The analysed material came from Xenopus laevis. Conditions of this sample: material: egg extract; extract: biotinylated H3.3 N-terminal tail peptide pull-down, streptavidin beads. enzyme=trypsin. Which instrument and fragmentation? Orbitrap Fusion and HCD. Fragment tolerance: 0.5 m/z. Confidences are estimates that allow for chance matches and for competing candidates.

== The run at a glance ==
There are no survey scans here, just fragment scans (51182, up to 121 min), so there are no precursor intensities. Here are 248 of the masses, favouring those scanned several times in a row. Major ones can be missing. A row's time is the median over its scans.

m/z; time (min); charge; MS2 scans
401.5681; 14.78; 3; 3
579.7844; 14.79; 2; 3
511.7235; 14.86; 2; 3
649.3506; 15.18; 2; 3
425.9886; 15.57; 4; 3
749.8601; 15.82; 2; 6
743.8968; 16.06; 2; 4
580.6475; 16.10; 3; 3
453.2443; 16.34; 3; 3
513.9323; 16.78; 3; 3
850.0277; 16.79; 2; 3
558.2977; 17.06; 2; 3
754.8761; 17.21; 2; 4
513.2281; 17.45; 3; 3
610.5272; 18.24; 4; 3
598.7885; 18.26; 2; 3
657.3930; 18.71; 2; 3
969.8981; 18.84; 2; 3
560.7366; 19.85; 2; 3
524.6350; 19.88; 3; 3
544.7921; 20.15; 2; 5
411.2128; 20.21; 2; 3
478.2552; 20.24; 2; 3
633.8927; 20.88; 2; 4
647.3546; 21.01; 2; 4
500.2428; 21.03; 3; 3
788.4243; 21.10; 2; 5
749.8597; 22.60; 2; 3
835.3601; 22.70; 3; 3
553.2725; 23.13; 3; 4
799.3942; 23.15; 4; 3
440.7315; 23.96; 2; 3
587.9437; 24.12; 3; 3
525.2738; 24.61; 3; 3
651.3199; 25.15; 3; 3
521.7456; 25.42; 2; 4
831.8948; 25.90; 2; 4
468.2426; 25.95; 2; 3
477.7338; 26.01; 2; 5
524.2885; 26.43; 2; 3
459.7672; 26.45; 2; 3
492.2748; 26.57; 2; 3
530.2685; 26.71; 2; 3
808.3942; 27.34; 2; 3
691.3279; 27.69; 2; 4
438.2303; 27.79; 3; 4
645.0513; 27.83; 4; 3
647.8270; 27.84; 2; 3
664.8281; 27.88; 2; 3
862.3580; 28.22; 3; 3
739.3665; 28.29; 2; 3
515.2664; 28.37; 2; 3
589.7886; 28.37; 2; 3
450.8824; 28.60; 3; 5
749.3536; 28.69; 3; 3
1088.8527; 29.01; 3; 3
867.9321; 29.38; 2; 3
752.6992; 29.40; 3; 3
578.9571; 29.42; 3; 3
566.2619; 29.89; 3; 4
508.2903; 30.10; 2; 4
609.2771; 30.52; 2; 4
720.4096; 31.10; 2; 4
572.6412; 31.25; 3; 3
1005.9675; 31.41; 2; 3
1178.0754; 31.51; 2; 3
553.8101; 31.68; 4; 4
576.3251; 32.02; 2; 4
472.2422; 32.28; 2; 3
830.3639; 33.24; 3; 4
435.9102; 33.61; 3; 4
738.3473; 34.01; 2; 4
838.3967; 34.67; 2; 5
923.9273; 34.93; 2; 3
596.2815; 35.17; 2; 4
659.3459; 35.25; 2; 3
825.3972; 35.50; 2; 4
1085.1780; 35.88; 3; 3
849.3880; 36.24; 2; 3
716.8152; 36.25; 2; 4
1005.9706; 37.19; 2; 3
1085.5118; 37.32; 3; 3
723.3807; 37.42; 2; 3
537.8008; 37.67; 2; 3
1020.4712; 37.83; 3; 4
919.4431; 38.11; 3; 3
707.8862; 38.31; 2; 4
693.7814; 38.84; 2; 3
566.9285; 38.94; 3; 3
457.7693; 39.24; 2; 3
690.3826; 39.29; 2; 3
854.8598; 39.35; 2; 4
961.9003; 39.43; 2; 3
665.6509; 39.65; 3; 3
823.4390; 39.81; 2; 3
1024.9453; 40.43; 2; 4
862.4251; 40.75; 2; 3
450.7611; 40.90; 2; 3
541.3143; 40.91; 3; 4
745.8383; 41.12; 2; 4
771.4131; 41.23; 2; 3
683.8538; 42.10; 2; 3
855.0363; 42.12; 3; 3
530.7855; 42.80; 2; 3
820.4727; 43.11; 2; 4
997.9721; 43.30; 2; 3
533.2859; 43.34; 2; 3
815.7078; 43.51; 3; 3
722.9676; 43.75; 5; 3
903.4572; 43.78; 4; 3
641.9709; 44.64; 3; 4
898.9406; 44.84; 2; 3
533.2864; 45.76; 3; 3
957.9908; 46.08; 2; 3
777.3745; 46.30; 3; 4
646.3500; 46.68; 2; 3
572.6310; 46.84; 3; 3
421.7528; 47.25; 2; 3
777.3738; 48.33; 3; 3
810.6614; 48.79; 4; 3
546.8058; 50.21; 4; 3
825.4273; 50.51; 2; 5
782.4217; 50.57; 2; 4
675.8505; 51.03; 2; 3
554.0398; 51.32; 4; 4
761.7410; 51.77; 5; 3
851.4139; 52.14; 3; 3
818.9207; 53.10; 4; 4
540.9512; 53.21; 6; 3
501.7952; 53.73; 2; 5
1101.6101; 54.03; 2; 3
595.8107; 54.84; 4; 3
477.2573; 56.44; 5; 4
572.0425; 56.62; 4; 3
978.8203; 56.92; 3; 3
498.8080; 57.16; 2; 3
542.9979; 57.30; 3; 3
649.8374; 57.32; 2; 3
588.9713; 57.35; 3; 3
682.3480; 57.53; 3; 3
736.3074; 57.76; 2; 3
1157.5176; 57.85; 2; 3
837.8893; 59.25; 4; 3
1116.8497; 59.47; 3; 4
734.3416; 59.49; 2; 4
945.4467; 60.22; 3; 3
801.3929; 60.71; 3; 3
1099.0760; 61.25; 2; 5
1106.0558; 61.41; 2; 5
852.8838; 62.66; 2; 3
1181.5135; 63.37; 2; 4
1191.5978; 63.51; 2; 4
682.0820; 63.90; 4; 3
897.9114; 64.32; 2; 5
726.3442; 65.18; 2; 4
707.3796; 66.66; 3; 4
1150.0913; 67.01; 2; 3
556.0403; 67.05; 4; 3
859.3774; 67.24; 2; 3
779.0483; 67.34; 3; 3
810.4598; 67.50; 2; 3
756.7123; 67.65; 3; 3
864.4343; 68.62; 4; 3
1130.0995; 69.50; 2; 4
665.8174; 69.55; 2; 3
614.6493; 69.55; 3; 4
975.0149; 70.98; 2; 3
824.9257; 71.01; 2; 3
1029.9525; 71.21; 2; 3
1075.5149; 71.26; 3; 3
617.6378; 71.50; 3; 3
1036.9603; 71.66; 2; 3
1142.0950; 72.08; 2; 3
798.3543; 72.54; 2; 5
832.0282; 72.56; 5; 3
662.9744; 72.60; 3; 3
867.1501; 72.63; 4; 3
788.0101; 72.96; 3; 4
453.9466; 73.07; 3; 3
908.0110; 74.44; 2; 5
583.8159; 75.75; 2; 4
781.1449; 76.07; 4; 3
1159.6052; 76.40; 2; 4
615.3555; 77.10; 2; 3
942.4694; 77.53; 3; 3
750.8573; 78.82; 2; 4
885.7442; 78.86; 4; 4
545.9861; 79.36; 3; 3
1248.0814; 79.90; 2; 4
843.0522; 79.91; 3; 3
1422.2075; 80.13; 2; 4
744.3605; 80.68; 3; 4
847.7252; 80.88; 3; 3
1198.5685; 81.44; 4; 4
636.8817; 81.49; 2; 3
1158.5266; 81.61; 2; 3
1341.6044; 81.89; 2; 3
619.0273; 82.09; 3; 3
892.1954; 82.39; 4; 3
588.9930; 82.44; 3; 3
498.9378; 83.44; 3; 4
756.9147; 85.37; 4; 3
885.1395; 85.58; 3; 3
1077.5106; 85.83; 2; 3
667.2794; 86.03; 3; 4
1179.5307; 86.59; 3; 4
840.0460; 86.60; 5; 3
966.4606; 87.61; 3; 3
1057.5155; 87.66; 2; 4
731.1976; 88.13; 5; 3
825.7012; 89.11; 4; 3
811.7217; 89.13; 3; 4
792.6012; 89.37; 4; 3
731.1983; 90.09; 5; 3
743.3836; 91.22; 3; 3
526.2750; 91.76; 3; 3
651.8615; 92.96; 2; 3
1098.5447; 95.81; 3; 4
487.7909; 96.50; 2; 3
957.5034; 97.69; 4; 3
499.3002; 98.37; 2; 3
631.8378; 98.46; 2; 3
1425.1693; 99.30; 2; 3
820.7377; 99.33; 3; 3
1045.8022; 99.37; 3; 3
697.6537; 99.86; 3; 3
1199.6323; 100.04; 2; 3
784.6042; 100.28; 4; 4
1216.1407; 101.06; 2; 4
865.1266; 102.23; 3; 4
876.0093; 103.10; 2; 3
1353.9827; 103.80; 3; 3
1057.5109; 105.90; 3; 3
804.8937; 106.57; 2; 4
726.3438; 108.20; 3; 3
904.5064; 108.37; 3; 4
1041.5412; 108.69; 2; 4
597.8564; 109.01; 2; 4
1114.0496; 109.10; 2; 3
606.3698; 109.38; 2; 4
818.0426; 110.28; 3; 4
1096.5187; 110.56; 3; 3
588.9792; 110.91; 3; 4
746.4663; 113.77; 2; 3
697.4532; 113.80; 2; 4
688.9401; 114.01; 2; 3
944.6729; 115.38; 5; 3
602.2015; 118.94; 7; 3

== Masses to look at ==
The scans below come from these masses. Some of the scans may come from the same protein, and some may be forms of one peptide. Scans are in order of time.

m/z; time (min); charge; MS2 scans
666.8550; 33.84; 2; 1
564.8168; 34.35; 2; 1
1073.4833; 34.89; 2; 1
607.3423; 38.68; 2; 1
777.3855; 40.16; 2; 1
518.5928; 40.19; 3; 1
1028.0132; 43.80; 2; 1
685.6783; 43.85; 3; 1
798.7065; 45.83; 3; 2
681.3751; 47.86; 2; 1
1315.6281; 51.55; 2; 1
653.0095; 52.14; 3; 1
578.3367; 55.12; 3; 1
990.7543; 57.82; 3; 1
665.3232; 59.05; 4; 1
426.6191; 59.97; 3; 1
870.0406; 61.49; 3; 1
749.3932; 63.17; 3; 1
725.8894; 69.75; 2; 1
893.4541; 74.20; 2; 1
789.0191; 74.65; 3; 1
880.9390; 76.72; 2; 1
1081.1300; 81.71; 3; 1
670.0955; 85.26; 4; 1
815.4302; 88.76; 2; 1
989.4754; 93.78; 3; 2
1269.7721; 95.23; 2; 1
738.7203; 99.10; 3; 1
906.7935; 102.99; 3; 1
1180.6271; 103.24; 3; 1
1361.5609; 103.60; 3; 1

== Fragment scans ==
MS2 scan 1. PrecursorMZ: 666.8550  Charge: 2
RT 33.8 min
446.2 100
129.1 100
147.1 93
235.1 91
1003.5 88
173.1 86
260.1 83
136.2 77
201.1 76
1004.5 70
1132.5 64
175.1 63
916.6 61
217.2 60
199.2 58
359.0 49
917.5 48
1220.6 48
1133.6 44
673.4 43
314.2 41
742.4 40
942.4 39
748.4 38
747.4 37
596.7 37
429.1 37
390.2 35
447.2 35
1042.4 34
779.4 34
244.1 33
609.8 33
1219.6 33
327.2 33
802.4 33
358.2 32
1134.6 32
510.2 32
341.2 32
Hits:
- LSESNENISVLK: confident
From: Mitotic spindle assembly checkpoint protein MAD1 (mad1l1.L, A0A8J1LRU7)
Fragment ions: y1-H2O+ at 129.1; y1+ at 147.1; a2+ at 173.1; b2+ at 201.1; y2+ at 260.1; y3-H2O+ at 341.2; y4+ at 446.2; y4+ isotope at 447.2; y6+ at 673.4; y7+ at 802.4; y8+ at 916.6; y9+ at 1003.5; y9+ isotope at 1004.5; y10+ at 1132.5; y10+ isotope at 1133.6; y11+ at 1219.6

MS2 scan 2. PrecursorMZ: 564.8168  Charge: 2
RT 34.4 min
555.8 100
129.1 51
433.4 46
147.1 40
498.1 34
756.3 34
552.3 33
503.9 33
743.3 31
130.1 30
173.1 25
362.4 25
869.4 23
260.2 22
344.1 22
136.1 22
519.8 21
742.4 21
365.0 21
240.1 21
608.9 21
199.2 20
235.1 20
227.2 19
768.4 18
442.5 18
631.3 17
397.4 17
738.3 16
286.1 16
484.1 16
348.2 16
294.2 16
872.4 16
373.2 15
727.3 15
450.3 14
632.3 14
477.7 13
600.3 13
Hits:
- QQLQEELLK: confident
From: Mitotic spindle assembly checkpoint protein MAD1 (mad1l1.L, A0A8J1LRU7)
Fragment ions: y1-H2O+ at 129.1; y1+ at 147.1; b2-NH3+ at 240.1; y2+ at 260.2; y3+ at 373.2; b4+ at 498.1; prec-H2O++ at 555.8; y5+ at 631.3; b6-H2O+ at 738.3; y6-NH3+ at 742.4; b6+ at 756.3; b7+ at 869.4; y7+ at 872.4

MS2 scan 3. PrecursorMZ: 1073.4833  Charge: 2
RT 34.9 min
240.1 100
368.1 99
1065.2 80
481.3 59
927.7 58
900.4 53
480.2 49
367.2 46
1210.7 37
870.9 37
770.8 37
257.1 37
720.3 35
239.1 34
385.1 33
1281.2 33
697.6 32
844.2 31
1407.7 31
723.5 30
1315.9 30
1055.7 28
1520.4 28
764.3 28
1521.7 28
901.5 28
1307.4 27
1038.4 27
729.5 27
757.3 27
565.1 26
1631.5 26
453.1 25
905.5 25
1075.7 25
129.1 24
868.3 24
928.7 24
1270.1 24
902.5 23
Hits:
- QQQIQNTSSTEKAEEDFY: fairly confident
From: DNA ligase 1 (lig1, P51892)
Fragment ions: b2-H2O+ at 239.1; b2-NH3+ at 240.1; b2+ at 257.1; b3-H2O+ at 367.2; b3-NH3+ at 368.1; b3+ at 385.1; b4-H2O+ at 480.2; b4-NH3+ at 481.3; a8+ or b16-H2O++ at 900.4; y13+ at 1520.4; y14-NH3+ at 1631.5

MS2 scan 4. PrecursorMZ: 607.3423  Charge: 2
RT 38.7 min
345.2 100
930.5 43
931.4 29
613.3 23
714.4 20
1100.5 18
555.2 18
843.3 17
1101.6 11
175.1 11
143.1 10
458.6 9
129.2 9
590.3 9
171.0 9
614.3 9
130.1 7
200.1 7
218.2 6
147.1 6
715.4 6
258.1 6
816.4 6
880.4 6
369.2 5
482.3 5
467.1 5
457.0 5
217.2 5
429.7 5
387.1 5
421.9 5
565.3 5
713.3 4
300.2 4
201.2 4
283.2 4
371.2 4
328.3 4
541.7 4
Hits:
- IGISETPANLAK: confident
From: Phenylalanine--tRNA ligase beta subunit (farsb.L, Q7T0M8)
Fragment ions: y1-H2O+ at 129.2; a2+ at 143.1; y1+ at 147.1; b2+ at 171.0; y2-H2O+ at 200.1; y2+ at 218.2; b4+ at 371.2; b5-H2O+ at 482.3; y6+ at 613.3; y6+ isotope at 614.3; y7+ at 714.4; y7+ isotope at 715.4; y8+ at 843.3; y9+ at 930.5; y9+ isotope at 931.4; y11+ at 1100.5; y11+ isotope at 1101.6

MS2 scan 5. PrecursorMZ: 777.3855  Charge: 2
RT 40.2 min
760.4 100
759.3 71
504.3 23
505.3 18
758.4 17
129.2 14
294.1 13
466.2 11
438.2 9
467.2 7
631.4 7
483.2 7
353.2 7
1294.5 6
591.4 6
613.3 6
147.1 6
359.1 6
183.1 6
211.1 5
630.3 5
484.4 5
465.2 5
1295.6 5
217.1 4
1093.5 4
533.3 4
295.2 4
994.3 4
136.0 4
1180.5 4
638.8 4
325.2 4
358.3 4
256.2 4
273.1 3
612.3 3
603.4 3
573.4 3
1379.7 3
Hits:
- MLEDRDSFVSNLK: confident
From: Eukaryotic translation initiation factor 3 subunit A (eif3a, A2VD00)
Fragment ions: y1-H2O+ at 129.2; y1+ at 147.1; a2+ at 217.1; y9++ at 533.3; b6+ at 760.4; b8+ at 994.3; b9+ at 1093.5; b10+ at 1180.5; b11+ at 1294.5; b11+ isotope at 1295.6; a12+ at 1379.7

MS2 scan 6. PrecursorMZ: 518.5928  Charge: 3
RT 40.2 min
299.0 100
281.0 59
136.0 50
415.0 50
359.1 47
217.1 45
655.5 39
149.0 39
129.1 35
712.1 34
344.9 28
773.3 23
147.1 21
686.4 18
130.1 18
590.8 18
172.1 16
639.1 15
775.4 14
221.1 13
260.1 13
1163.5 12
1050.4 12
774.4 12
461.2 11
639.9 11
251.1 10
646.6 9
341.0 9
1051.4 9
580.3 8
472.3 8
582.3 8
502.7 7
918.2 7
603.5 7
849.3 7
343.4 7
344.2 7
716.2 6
Hits:
- MLEDRDSFVSNLK: confident
From: Eukaryotic translation initiation factor 3 subunit A (eif3a, A2VD00)
Fragment ions: y1-H2O+ at 129.1; y1+ at 147.1; a2+ at 217.1; y2+ at 260.1; y5++ at 281.0; y4+ at 461.2; b10++ or y10++ at 590.8; y11-H2O++ at 646.6; y11++ at 655.5; y12++ at 712.1; y10-NH3+ or b10-NH3+ at 1163.5

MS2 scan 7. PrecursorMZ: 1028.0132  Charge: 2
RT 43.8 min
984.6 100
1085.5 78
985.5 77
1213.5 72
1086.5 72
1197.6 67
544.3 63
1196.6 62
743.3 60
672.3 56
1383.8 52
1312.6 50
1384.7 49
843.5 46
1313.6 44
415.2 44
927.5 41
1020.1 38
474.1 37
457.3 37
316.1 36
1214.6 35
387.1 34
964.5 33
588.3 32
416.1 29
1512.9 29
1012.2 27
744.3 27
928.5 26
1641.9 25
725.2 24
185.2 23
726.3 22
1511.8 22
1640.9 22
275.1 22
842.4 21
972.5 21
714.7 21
Hits:
- SPMVEQAVQTGPLENQAQK: confident
From: Protein LSM14 homolog B-B (lsm14b-b, Q498K9) (or a close relative)
Fragment ions: b2+ at 185.2; y2+ at 275.1; b3+ at 316.1; b4+ at 415.2; y4+ at 474.1; b5+ at 544.3; y5+ at 588.3; b6+ at 672.3; b7-H2O+ at 725.2; b7+ at 743.3; b7+ isotope at 744.3; b8+ at 842.4; y8+ at 927.5; y8+ isotope at 928.5; y9+ at 984.6; y9+ isotope at 985.5; y10+ at 1085.5; y11-NH3+ at 1196.6; y11+ at 1213.5; y11+ isotope at 1214.6; y12+ at 1312.6; y12+ isotope at 1313.6; y13+ at 1383.8; y13+ isotope at 1384.7; y14+ at 1511.8; y15+ at 1640.9; y15+ isotope at 1641.9

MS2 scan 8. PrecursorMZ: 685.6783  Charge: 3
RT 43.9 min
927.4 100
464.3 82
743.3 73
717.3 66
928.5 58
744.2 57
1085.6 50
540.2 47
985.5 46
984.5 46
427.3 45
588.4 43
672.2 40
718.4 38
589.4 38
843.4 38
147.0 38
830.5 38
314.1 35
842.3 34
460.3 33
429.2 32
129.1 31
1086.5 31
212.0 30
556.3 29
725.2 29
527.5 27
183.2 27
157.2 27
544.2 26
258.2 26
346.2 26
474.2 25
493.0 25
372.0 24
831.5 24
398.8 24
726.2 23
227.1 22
The same neutral mass as scan 7, in a different charge state and at about the same time. The peaks in common include that scan's b5+, b6+, b7+, b8+, y4+, y5+, y8+ and y10+.
Hits:
- SPMVEQAVQTGPLENQAQK: confident
From: Protein LSM14 homolog B-B (lsm14b-b, Q498K9) (or a close relative)
Fragment ions: y1-H2O+ at 129.1; y1+ at 147.0; a2+ at 157.2; y2-NH3+ at 258.2; y3+ at 346.2; y8++ at 464.3; y4+ at 474.2; y9++ at 493.0; b10-H2O++ at 527.5; b5+ at 544.2; y5+ at 588.4; b6+ at 672.2; y6+ at 717.3; y6+ isotope at 718.4; b7-H2O+ or b14-H2O++ at 725.2; b7+ at 743.3; y7+ at 830.5; y7+ isotope at 831.5; b8+ at 842.3; y8+ at 927.4; y8+ isotope at 928.5; y18++ or y9+ at 984.5; y10+ at 1085.6; y10+ isotope at 1086.5

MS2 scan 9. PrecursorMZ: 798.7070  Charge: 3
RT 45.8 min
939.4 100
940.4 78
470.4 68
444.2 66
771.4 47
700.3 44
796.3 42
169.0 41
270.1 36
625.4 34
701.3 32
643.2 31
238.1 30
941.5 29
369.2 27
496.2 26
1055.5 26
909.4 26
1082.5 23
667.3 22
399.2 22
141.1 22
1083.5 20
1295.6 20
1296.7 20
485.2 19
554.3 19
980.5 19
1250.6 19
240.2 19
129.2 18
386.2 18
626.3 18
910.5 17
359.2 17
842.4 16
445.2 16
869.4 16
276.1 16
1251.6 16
Hits:
- REIPEDESVTEEAIENYNTR: confident
From: N-acetylneuraminate-9-phosphate synthase (nans.S, Q6IRP2)
Fragment ions: a1+ at 129.2; y2+ at 276.1; b3+ at 399.2; b4+ at 496.2; b5+ at 625.4; b5+ isotope at 626.3; b11++ at 643.2; y5+ at 667.3; y6+ at 796.3; b7+ at 869.4; y7+ at 909.4; y7+ isotope at 910.5; b8-NH3+ at 939.4; y8+ at 980.5; b9+ at 1055.5

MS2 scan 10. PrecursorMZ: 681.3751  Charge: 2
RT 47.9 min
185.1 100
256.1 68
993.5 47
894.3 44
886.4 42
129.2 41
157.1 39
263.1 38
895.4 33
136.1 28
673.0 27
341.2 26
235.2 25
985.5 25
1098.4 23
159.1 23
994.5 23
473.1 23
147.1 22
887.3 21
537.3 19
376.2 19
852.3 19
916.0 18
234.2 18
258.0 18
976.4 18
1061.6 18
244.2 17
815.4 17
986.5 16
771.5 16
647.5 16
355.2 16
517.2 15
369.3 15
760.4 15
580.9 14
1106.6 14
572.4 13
Hits:
- LAAIVNQDGFVSK: confident
From: Pre-mRNA-splicing factor SYF1 (xab2.L, A0JPH9)
Fragment ions: y1-H2O+ at 129.2; y1+ at 147.1; a2+ at 157.1; b2+ at 185.1; y2+ at 234.2; b3+ at 256.1; a4+ at 341.2; b4+ at 369.3; y5+ at 537.3; y8+ at 894.3; y9-NH3+ at 976.4; y9+ at 993.5; y9+ isotope at 994.5; y10+ at 1106.6

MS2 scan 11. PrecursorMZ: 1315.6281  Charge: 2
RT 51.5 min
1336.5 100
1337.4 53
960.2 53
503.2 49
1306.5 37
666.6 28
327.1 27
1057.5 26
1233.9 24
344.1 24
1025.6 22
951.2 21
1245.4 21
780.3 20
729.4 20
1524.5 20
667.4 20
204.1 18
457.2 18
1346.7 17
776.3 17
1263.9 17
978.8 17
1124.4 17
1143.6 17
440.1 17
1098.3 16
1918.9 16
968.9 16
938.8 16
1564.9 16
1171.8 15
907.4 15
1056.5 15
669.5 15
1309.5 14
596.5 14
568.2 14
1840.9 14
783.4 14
Hits: unassigned

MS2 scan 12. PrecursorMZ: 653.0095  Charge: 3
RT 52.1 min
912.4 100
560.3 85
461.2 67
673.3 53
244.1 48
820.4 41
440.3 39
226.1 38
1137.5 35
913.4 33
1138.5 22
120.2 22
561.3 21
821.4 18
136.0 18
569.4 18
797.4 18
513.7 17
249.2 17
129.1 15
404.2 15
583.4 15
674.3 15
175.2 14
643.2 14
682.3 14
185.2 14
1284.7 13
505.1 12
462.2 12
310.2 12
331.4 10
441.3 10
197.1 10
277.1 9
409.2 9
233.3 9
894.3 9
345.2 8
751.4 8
Hits:
- RPSEIVDDPQFIVGGATR: confident
From: Calpain-1 catalytic subunit (capn11.L, Q6PAF2)
Fragment ions: immonium F at 120.2; a1+ at 129.1; y1+ at 175.2; a2+ at 226.1; y4+ at 404.2; y5+ at 461.2; y5+ isotope at 462.2; b9++ at 505.1; y6+ at 560.3; y6+ isotope at 561.3; b10++ at 569.4; b5+ at 583.4; b11++ at 643.2; y7+ at 673.3; y7+ isotope at 674.3; b6+ at 682.3; b7+ at 797.4; y8+ at 820.4; y8+ isotope at 821.4; b8-H2O+ at 894.3; b8+ at 912.4; b8+ isotope at 913.4; b10+ at 1137.5; b10+ isotope at 1138.5; b11+ at 1284.7

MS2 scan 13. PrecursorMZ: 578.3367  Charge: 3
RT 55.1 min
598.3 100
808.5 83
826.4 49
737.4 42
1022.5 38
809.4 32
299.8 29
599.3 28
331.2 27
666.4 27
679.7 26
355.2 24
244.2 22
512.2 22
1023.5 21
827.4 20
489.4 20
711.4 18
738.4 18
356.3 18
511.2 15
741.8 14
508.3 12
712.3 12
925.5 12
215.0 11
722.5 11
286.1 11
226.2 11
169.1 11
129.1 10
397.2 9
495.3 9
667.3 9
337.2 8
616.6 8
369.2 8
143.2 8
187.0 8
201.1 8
Hits:
- KGVNLPGAAVDLPAVSPK: confident
From: a variant or close relative of Pyruvate kinase PKM (pkm, Q92122)
Fragment ions: y1-H2O+ at 129.1; b3++ at 143.2; b2-NH3+ at 169.1; y2-H2O+ at 226.2; y2+ at 244.2; y6++ at 299.8; y3+ at 331.2; b8++ at 369.2; b5-NH3+ at 495.3; b5+ or b11++ at 512.2; y6+ at 598.3; y6+ isotope at 599.3; b7+ at 666.4; b7+ isotope at 667.3; y7+ at 711.4; b8+ at 737.4; b8+ isotope at 738.4; b9+ at 808.5; b9+ isotope at 809.4; y8+ at 826.4; y8+ isotope at 827.4; y9+ at 925.5; b11+ at 1022.5; b11+ isotope at 1023.5

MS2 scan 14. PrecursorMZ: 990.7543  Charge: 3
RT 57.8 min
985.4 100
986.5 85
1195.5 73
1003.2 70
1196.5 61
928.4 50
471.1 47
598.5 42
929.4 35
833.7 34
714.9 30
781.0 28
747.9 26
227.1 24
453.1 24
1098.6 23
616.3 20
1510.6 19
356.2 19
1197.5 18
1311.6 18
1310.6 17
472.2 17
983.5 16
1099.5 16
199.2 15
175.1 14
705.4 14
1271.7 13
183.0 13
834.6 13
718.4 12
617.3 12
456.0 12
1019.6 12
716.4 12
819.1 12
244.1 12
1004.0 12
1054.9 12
Hits:
- TDSGVETQNSDGNPEEDPLGPNTYYDR: fairly confident
From: Protein LSM14 homolog B-B (lsm14b-b, Q498K9) (or a close relative)
Fragment ions: y1+ at 175.1; y3++ at 227.1; y3+ at 453.1; y10++ at 598.5; y4+ at 616.3; y14++ at 833.7; y7+ at 928.4; y7+ isotope at 929.4; y8+ at 985.4; y9+ at 1098.6; y9+ isotope at 1099.5; y10+ at 1195.5; y10+ isotope at 1196.5; y11+ at 1310.6; y11+ isotope at 1311.6

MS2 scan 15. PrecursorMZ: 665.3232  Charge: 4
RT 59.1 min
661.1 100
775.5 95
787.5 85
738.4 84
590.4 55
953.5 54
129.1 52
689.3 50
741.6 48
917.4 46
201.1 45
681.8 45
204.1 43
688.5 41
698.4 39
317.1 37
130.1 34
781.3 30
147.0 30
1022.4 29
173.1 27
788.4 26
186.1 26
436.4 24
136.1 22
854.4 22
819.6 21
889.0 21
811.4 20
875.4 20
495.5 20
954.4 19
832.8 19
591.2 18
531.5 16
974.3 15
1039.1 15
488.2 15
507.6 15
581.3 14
Hits:
- EAVHEAWAEDVDRRVNFAMDIGK: confident
From: a variant or close relative of Pyruvate kinase PKM (pkm, Q92122)
Fragment ions: y1-H2O+ at 129.1; y1+ at 147.0; y2-H2O+ at 186.1; b2+ at 201.1; y2+ at 204.1; y3+ at 317.1; y11+++ at 436.4; y13+++ at 507.6; prec-H2O++++ at 661.1; y18+++ at 698.4; y19+++ at 741.6; y7+ at 781.3; b14++ at 832.8

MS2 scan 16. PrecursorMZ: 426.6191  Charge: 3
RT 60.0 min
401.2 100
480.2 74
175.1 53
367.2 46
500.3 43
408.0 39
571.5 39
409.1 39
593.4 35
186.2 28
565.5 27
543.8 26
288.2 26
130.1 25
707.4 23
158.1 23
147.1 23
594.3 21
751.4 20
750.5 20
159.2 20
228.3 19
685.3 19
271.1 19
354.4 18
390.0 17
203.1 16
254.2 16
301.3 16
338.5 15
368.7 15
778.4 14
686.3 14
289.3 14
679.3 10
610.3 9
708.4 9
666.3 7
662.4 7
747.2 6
Hits:
- RPLLLNAVLLR: confident
From: Pre-mRNA-splicing factor SYF1 (xab2.L, A0JPH9)
Fragment ions: y1-NH3+ at 158.1; y1+ at 175.1; b2+ at 254.2; y2+ at 288.2; b6++ at 354.4; b3+ at 367.2; b7++ at 390.0; y3+ at 401.2; b4+ at 480.2; y4+ at 500.3; y5+ at 571.5; b5+ at 593.4; y6+ at 685.3; b6+ at 707.4; b6+ isotope at 708.4; b7+ at 778.4

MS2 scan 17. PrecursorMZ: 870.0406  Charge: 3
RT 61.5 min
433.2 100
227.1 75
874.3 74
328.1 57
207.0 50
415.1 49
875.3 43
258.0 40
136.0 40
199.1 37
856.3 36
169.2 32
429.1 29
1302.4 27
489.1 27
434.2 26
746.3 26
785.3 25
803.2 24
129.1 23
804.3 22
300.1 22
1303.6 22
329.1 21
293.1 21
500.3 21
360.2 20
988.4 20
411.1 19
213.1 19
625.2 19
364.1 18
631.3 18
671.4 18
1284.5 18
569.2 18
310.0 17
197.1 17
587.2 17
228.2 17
Hits:
- AADVTESEAPDSEPVYEAADQPETS: fairly confident
From: Hsp90 co-chaperone Cdc37 (cdc37.S, Q8AVN8)
Fragment ions: immonium Y at 136.0; y2+ at 207.0; b3+ at 258.0; y4-H2O+ at 415.1; y4+ at 433.2; y4+ isotope at 434.2; b6-H2O+ at 569.2; b6+ or b12++ at 587.2; b8-H2O+ at 785.3; b8+ at 803.2; b9-H2O+ at 856.3; b9+ at 874.3; b9+ isotope at 875.3; b13-H2O+ at 1284.5; b13+ at 1302.4; b13+ isotope at 1303.6

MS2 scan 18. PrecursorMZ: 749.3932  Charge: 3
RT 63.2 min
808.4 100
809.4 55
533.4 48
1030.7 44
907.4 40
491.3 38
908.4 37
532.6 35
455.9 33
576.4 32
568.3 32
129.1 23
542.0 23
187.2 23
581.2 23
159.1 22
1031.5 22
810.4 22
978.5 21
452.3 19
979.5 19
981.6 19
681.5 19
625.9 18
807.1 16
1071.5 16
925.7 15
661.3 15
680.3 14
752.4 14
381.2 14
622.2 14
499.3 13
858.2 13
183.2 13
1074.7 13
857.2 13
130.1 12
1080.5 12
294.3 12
Hits:
- VSPLTRDPTEATAVGAVEASFK: confident
From: Pyruvate kinase PKM (pkm, Q92122)
Fragment ions: y1-H2O+ at 129.1; a2+ at 159.1; b2+ at 187.2; y2+ at 294.3; y3+ at 381.2; y4+ at 452.3; y5+ at 581.2; b12-H2O++ at 625.9; b13-H2O++ at 661.3; y6+ at 680.3; b7-NH3+ at 752.4; y8+ at 808.4; y8+ isotope at 809.4; y9+ at 907.4; y18++ at 925.7; y10+ at 978.5; y20++ at 1030.7

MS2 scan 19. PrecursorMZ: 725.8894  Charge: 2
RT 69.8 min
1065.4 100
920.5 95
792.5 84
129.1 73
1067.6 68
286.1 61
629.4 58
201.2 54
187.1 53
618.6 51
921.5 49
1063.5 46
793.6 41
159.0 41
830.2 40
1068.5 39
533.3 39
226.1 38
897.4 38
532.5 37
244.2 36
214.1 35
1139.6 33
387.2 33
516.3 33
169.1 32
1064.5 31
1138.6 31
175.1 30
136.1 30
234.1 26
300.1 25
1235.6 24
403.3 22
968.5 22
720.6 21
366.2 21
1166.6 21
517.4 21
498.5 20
Hits:
- SAGPAFQYILVER: confident
From: Enoyl-CoA hydratase, mitochondrial (echs1.L, A0A974HBP8)
Fragment ions: immonium Y at 136.1; b2+ at 159.0; y1+ at 175.1; b5-H2O+ at 366.2; y3+ at 403.3; y4+ at 516.3; y10++ at 618.6; y5+ at 629.4; y6+ at 792.5; y6+ isotope at 793.6; y7+ at 920.5; y7+ isotope at 921.5; y8+ at 1067.6; y8+ isotope at 1068.5; y9+ at 1138.6; y10+ at 1235.6

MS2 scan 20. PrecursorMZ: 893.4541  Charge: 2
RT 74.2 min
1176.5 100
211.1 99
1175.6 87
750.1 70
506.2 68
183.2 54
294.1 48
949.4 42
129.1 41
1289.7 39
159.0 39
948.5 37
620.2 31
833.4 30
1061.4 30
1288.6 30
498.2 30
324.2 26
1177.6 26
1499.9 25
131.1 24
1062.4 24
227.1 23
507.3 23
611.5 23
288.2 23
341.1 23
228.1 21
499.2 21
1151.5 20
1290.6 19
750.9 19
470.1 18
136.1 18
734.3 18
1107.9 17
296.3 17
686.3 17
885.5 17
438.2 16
Hits:
- SAEPLINLDVNNPDFK: confident
From: RNA transcription, translation and transport factor protein (rtraf, Q63ZS0)
Fragment ions: y1-H2O+ at 129.1; a2+ at 131.1; b2+ at 159.0; b3+ at 288.2; y2+ at 294.1; a5+ at 470.1; b5+ at 498.2; y4+ at 506.2; y4+ isotope at 507.3; b6+ at 611.5; y5+ at 620.2; y6+ at 734.3; y13++ at 750.1; y7+ at 833.4; y8+ at 948.5; y9+ at 1061.4; y9+ isotope at 1062.4; y10+ at 1175.6; y11+ at 1288.6

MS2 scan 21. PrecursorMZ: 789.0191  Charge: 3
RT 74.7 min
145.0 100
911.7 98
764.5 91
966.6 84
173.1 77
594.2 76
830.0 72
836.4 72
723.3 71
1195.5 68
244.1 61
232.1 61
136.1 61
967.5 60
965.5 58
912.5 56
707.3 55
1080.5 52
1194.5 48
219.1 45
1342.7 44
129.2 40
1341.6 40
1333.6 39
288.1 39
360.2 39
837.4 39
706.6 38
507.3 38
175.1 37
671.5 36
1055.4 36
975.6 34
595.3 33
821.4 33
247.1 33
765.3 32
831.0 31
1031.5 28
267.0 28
Hits:
- TADQQYMDAFNDELESFKGR: confident
From: Hsp90 co-chaperone Cdc37 (cdc37.S, Q8AVN8)
Fragment ions: immonium Y at 136.1; a2+ at 145.0; b2+ at 173.1; y1+ at 175.1; y2+ at 232.1; b3+ at 288.1; y3+ at 360.2; y4+ at 507.3; y5+ at 594.2; y5+ isotope at 595.3; y11++ at 671.5; y12++ at 706.6; b6+ at 707.3; y6+ at 723.3; y13++ at 764.5; y14++ at 830.0; y7+ at 836.4; y7+ isotope at 837.4; y15++ at 911.7; y8+ at 965.5; y16++ at 975.6; y9+ at 1080.5; y10+ at 1194.5; y11+ at 1341.6

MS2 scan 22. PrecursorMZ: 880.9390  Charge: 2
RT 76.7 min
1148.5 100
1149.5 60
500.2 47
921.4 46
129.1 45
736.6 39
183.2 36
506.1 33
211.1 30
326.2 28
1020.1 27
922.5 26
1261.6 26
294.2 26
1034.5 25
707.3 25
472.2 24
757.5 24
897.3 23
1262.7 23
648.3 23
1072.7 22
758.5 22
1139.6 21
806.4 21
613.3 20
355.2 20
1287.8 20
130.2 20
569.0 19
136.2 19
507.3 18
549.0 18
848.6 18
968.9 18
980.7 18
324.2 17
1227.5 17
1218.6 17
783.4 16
Hits:
- SSDPLINLDVSNPDFK: confident
From: a variant or close relative of RNA transcription, translation and transport factor protein (rtraf, Q63ZS0)
Fragment ions: y1-H2O+ at 129.1; y2+ at 294.2; a5+ at 472.2; b5+ at 500.2; y4+ at 506.1; b6+ at 613.3; y6+ at 707.3; y13++ at 736.6; y7+ at 806.4; y8+ at 921.4; y8+ isotope at 922.5; y9+ at 1034.5; y10+ at 1148.5; y10+ isotope at 1149.5; y11+ at 1261.6; y11+ isotope at 1262.7

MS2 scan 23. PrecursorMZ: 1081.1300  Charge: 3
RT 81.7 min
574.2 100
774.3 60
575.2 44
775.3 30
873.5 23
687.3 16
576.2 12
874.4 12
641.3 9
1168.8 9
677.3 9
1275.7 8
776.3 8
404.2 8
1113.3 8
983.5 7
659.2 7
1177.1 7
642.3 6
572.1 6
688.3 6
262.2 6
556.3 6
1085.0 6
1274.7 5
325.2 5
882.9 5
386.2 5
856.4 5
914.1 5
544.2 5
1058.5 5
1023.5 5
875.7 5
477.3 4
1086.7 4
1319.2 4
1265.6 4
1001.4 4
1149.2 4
Hits: no peptide assigned

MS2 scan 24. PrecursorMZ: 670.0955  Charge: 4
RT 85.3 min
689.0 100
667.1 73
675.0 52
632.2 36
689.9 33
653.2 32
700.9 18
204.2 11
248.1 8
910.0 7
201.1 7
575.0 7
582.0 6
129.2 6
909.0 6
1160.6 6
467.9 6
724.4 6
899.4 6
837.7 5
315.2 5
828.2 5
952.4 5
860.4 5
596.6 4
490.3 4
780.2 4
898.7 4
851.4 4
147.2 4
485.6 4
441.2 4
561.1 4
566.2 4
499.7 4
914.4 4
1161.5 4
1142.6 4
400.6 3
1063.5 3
Hits:
- LSQTQKNMNAGQGGGSTGTAAKLESLK: fairly confident
From: SH3 domain-binding protein 1 (sh3bp1.S, A0A8J1KLI5)
Fragment ions: y1-H2O+ at 129.2; y1+ at 147.2; b2+ at 201.1; y13++ at 632.2; y15++ at 689.0; b19++ at 910.0; b8-NH3+ at 914.4

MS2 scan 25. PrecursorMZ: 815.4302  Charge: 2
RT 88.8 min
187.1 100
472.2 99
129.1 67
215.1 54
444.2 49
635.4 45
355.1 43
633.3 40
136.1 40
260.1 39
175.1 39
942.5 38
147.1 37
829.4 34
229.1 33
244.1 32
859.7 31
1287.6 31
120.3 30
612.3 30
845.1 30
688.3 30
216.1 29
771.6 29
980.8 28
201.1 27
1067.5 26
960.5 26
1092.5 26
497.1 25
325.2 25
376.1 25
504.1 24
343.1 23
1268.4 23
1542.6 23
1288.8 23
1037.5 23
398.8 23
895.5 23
Hits:
- TLQSGFTFLYPDLK: confident
From: Epimerase family protein SDR39U1 (XELAEV_18010298mg, A0A974DTY2)
Fragment ions: y1-H2O+ at 129.1; immonium Y at 136.1; y1+ at 147.1; a2+ at 187.1; b2+ at 215.1; y2+ at 260.1; b3-H2O+ at 325.2; b3+ at 343.1; y4+ at 472.2; y5+ at 635.4; y7+ at 895.5; y11+ at 1287.6; y11+ isotope at 1288.8

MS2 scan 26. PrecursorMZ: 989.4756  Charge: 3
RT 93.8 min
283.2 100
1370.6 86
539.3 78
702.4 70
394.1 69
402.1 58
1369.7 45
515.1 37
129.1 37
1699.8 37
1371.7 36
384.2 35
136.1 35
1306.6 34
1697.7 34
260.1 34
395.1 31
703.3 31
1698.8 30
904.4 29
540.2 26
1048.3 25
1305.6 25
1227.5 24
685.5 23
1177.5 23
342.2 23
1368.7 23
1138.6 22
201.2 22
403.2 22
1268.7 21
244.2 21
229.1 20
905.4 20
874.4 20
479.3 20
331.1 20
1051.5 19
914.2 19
Hits:
- SGDAAIVEMIPGKPMCVESFSDYPPLGR: fairly confident
From: Elongation factor 1-alpha, oocyte form (eef1ao, P17507)
Fragment ions: immonium Y at 136.1; b3+ at 260.1; b4+ at 331.1; b5-H2O+ at 384.2; b5+ at 402.1; b5+ isotope at 403.2; b6+ at 515.1; y5+ at 539.3; y5+ isotope at 540.2; y6+ at 702.4; y6+ isotope at 703.3; b9+ at 874.4; y8+ at 904.4; y8+ isotope at 905.4; y9+ at 1051.5; y10+ at 1138.6; y21++ at 1177.5; y15+ at 1697.7; y15+ isotope at 1698.8; b17+ at 1699.8

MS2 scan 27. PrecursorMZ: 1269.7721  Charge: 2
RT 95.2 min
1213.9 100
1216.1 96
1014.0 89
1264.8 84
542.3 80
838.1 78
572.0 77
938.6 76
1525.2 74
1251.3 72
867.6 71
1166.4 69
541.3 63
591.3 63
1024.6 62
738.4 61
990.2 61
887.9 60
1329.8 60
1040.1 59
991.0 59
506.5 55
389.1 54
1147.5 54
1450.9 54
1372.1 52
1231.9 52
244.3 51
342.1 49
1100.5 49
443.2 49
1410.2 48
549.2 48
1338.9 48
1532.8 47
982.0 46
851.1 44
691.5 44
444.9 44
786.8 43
Hits: no reliable match

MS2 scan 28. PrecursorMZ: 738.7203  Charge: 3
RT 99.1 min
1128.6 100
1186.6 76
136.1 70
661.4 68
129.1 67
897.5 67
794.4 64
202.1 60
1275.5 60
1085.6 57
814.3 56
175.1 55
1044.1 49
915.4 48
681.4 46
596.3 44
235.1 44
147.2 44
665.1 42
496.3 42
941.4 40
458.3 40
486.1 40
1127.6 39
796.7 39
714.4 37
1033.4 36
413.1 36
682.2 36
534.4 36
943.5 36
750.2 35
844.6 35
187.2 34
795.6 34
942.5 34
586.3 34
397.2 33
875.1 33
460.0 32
Hits:
- NRPVEFATITDYLDTFALK: confident
From: Sorting nexin-30 (snx30.L, A0A1L8HXX7)
Fragment ions: immonium Y at 136.1; y1+ at 147.2; b8++ at 458.3; b5+ at 596.3; b7+ at 814.3; b8+ at 915.4; y9+ at 1085.6; y10+ at 1186.6

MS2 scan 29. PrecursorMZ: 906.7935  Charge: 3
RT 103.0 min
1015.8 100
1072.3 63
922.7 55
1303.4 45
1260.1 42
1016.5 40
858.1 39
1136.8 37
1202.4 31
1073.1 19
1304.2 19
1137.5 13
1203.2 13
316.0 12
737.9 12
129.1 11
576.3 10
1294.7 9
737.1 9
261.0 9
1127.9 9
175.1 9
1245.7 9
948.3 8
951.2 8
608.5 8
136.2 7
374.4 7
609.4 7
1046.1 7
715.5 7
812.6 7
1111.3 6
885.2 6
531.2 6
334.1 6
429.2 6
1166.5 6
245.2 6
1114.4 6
Hits:
- ISDMELWELQEEERISTLLVER: confident
From: a variant or close relative of Eukaryotic translation initiation factor 3 subunit A (eif3a, A2VD00)
Fragment ions: y1+ at 175.1; b3+ at 316.0; b4-H2O+ at 429.2; b5+ at 576.3; y10++ at 608.5; y12++ at 737.9; y14++ at 858.1; y15++ at 922.7; y16++ at 1015.8; y17++ at 1072.3; y18-H2O++ at 1127.9; y18++ at 1136.8; y19++ at 1202.4; b10+ at 1245.7; y20++ at 1260.1; y21++ at 1303.4

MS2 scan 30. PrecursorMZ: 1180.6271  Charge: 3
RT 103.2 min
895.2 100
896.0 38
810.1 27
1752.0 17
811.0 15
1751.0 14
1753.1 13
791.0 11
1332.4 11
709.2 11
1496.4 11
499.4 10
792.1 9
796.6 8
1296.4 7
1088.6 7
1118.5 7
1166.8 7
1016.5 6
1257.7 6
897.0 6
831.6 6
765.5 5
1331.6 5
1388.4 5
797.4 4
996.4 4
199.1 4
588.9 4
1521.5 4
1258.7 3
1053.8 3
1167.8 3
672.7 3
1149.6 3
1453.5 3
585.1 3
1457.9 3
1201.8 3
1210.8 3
Hits:
- GMPTYSQLAATSLLSQQYAASLGLAGYPSIPVRK: fairly confident
From: a variant or close relative of Protein LSM14 homolog B-B (lsm14b-b, Q498K9)
Fragment ions: y4+ at 499.4; b7+ at 765.5; y7+ at 796.6; y7+ isotope at 797.4; y9+ at 1016.5; y20++ at 1053.8; y22++ at 1166.8; y12+ at 1257.7; y12+ isotope at 1258.7; y25++ at 1296.4; y26++ at 1331.6; y27++ at 1388.4; y14+ at 1457.9; b30++ at 1521.5

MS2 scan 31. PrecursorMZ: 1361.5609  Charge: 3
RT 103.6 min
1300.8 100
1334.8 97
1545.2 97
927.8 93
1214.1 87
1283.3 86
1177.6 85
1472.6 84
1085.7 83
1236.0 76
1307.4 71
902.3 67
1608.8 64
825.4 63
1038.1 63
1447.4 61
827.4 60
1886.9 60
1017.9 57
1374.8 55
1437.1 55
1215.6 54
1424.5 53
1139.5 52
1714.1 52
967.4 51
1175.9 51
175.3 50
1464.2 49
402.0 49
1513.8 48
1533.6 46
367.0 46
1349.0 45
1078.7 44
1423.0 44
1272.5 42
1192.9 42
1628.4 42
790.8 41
Hits: none found

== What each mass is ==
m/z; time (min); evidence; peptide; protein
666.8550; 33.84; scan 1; LSESNENISVLK; mad1l1.L
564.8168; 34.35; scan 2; QQLQEELLK; mad1l1.L
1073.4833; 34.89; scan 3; QQQIQNTSSTEKAEEDFY; lig1
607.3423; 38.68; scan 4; IGISETPANLAK; farsb.L
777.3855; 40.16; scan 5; MLEDRDSFVSNLK; eif3a
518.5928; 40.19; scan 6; MLEDRDSFVSNLK; eif3a
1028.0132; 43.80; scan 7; SPMVEQAVQTGPLENQAQK; lsm14b-b (or a close relative)
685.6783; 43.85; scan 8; SPMVEQAVQTGPLENQAQK; lsm14b-b (or a close relative)
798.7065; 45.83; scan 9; REIPEDESVTEEAIENYNTR; nans.S
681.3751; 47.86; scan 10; LAAIVNQDGFVSK; xab2.L
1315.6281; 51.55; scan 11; unlabelled; -
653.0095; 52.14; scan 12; RPSEIVDDPQFIVGGATR; capn11.L
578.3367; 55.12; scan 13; KGVNLPGAAVDLPAVSPK; a variant or close relative of pkm
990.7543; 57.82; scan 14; TDSGVETQNSDGNPEEDPLGPNTYYDR; lsm14b-b (or a close relative)
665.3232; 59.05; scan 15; EAVHEAWAEDVDRRVNFAMDIGK; a variant or close relative of pkm
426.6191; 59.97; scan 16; RPLLLNAVLLR; xab2.L
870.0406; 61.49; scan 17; AADVTESEAPDSEPVYEAADQPETS; cdc37.S
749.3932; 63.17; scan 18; VSPLTRDPTEATAVGAVEASFK; pkm
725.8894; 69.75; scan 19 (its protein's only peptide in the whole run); SAGPAFQYILVER; echs1.L (rests on one peptide)
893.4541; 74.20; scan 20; SAEPLINLDVNNPDFK; rtraf
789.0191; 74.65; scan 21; TADQQYMDAFNDELESFKGR; cdc37.S
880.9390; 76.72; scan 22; SSDPLINLDVSNPDFK; a variant or close relative of rtraf
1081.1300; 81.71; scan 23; unlabelled; -
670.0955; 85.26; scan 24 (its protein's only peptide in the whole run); LSQTQKNMNAGQGGGSTGTAAKLESLK; sh3bp1.S (rests on one peptide)
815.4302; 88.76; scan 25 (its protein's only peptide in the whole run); TLQSGFTFLYPDLK; Epimerase family protein SDR39U1 (A0A974DTY2) (rests on one peptide)
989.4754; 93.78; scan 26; SGDAAIVEMIPGKPMCVESFSDYPPLGR; eef1ao
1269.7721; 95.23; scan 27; unlabelled; -
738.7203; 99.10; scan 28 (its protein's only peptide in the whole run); NRPVEFATITDYLDTFALK; snx30.L (rests on one peptide)
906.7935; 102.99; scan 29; ISDMELWELQEEERISTLLVER; a variant or close relative of eif3a
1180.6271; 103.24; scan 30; GMPTYSQLAATSLLSQQYAASLGLAGYPSIPVRK; a variant or close relative of lsm14b-b
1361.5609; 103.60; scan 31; unlabelled; -

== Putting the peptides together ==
- Scans 1 and 2: 2 peptides of Mitotic spindle assembly checkpoint protein MAD1 (mad1l1.L, A0A8J1LRU7). These scans cover residues 153-164 and 368-376 of its 730 residues.
- Scans 5, 6 and 29: 2 peptides of Eukaryotic translation initiation factor 3 subunit A (eif3a, A2VD00) or of its close relatives.
- Scans 7, 8, 14 and 30: 3 peptides of Protein LSM14 homolog B-B (lsm14b-b, Q498K9) or of its close relatives.
- Scans 10 and 16: 2 peptides of Pre-mRNA-splicing factor SYF1 (xab2.L, A0JPH9). These scans cover residues 191-203 and 332-342 of its 838 residues.
- Scans 13, 15 and 18: 3 peptides of Pyruvate kinase PKM (pkm, Q92122) or of its close relatives.
- Scans 17 and 21: 2 peptides of Hsp90 co-chaperone Cdc37 (cdc37.S, Q8AVN8). These scans cover residues 242-261 and 347-371 of its 371 residues.
- Scans 20 and 22: 2 peptides of RNA transcription, translation and transport factor protein (rtraf, Q63ZS0) or of its close relatives.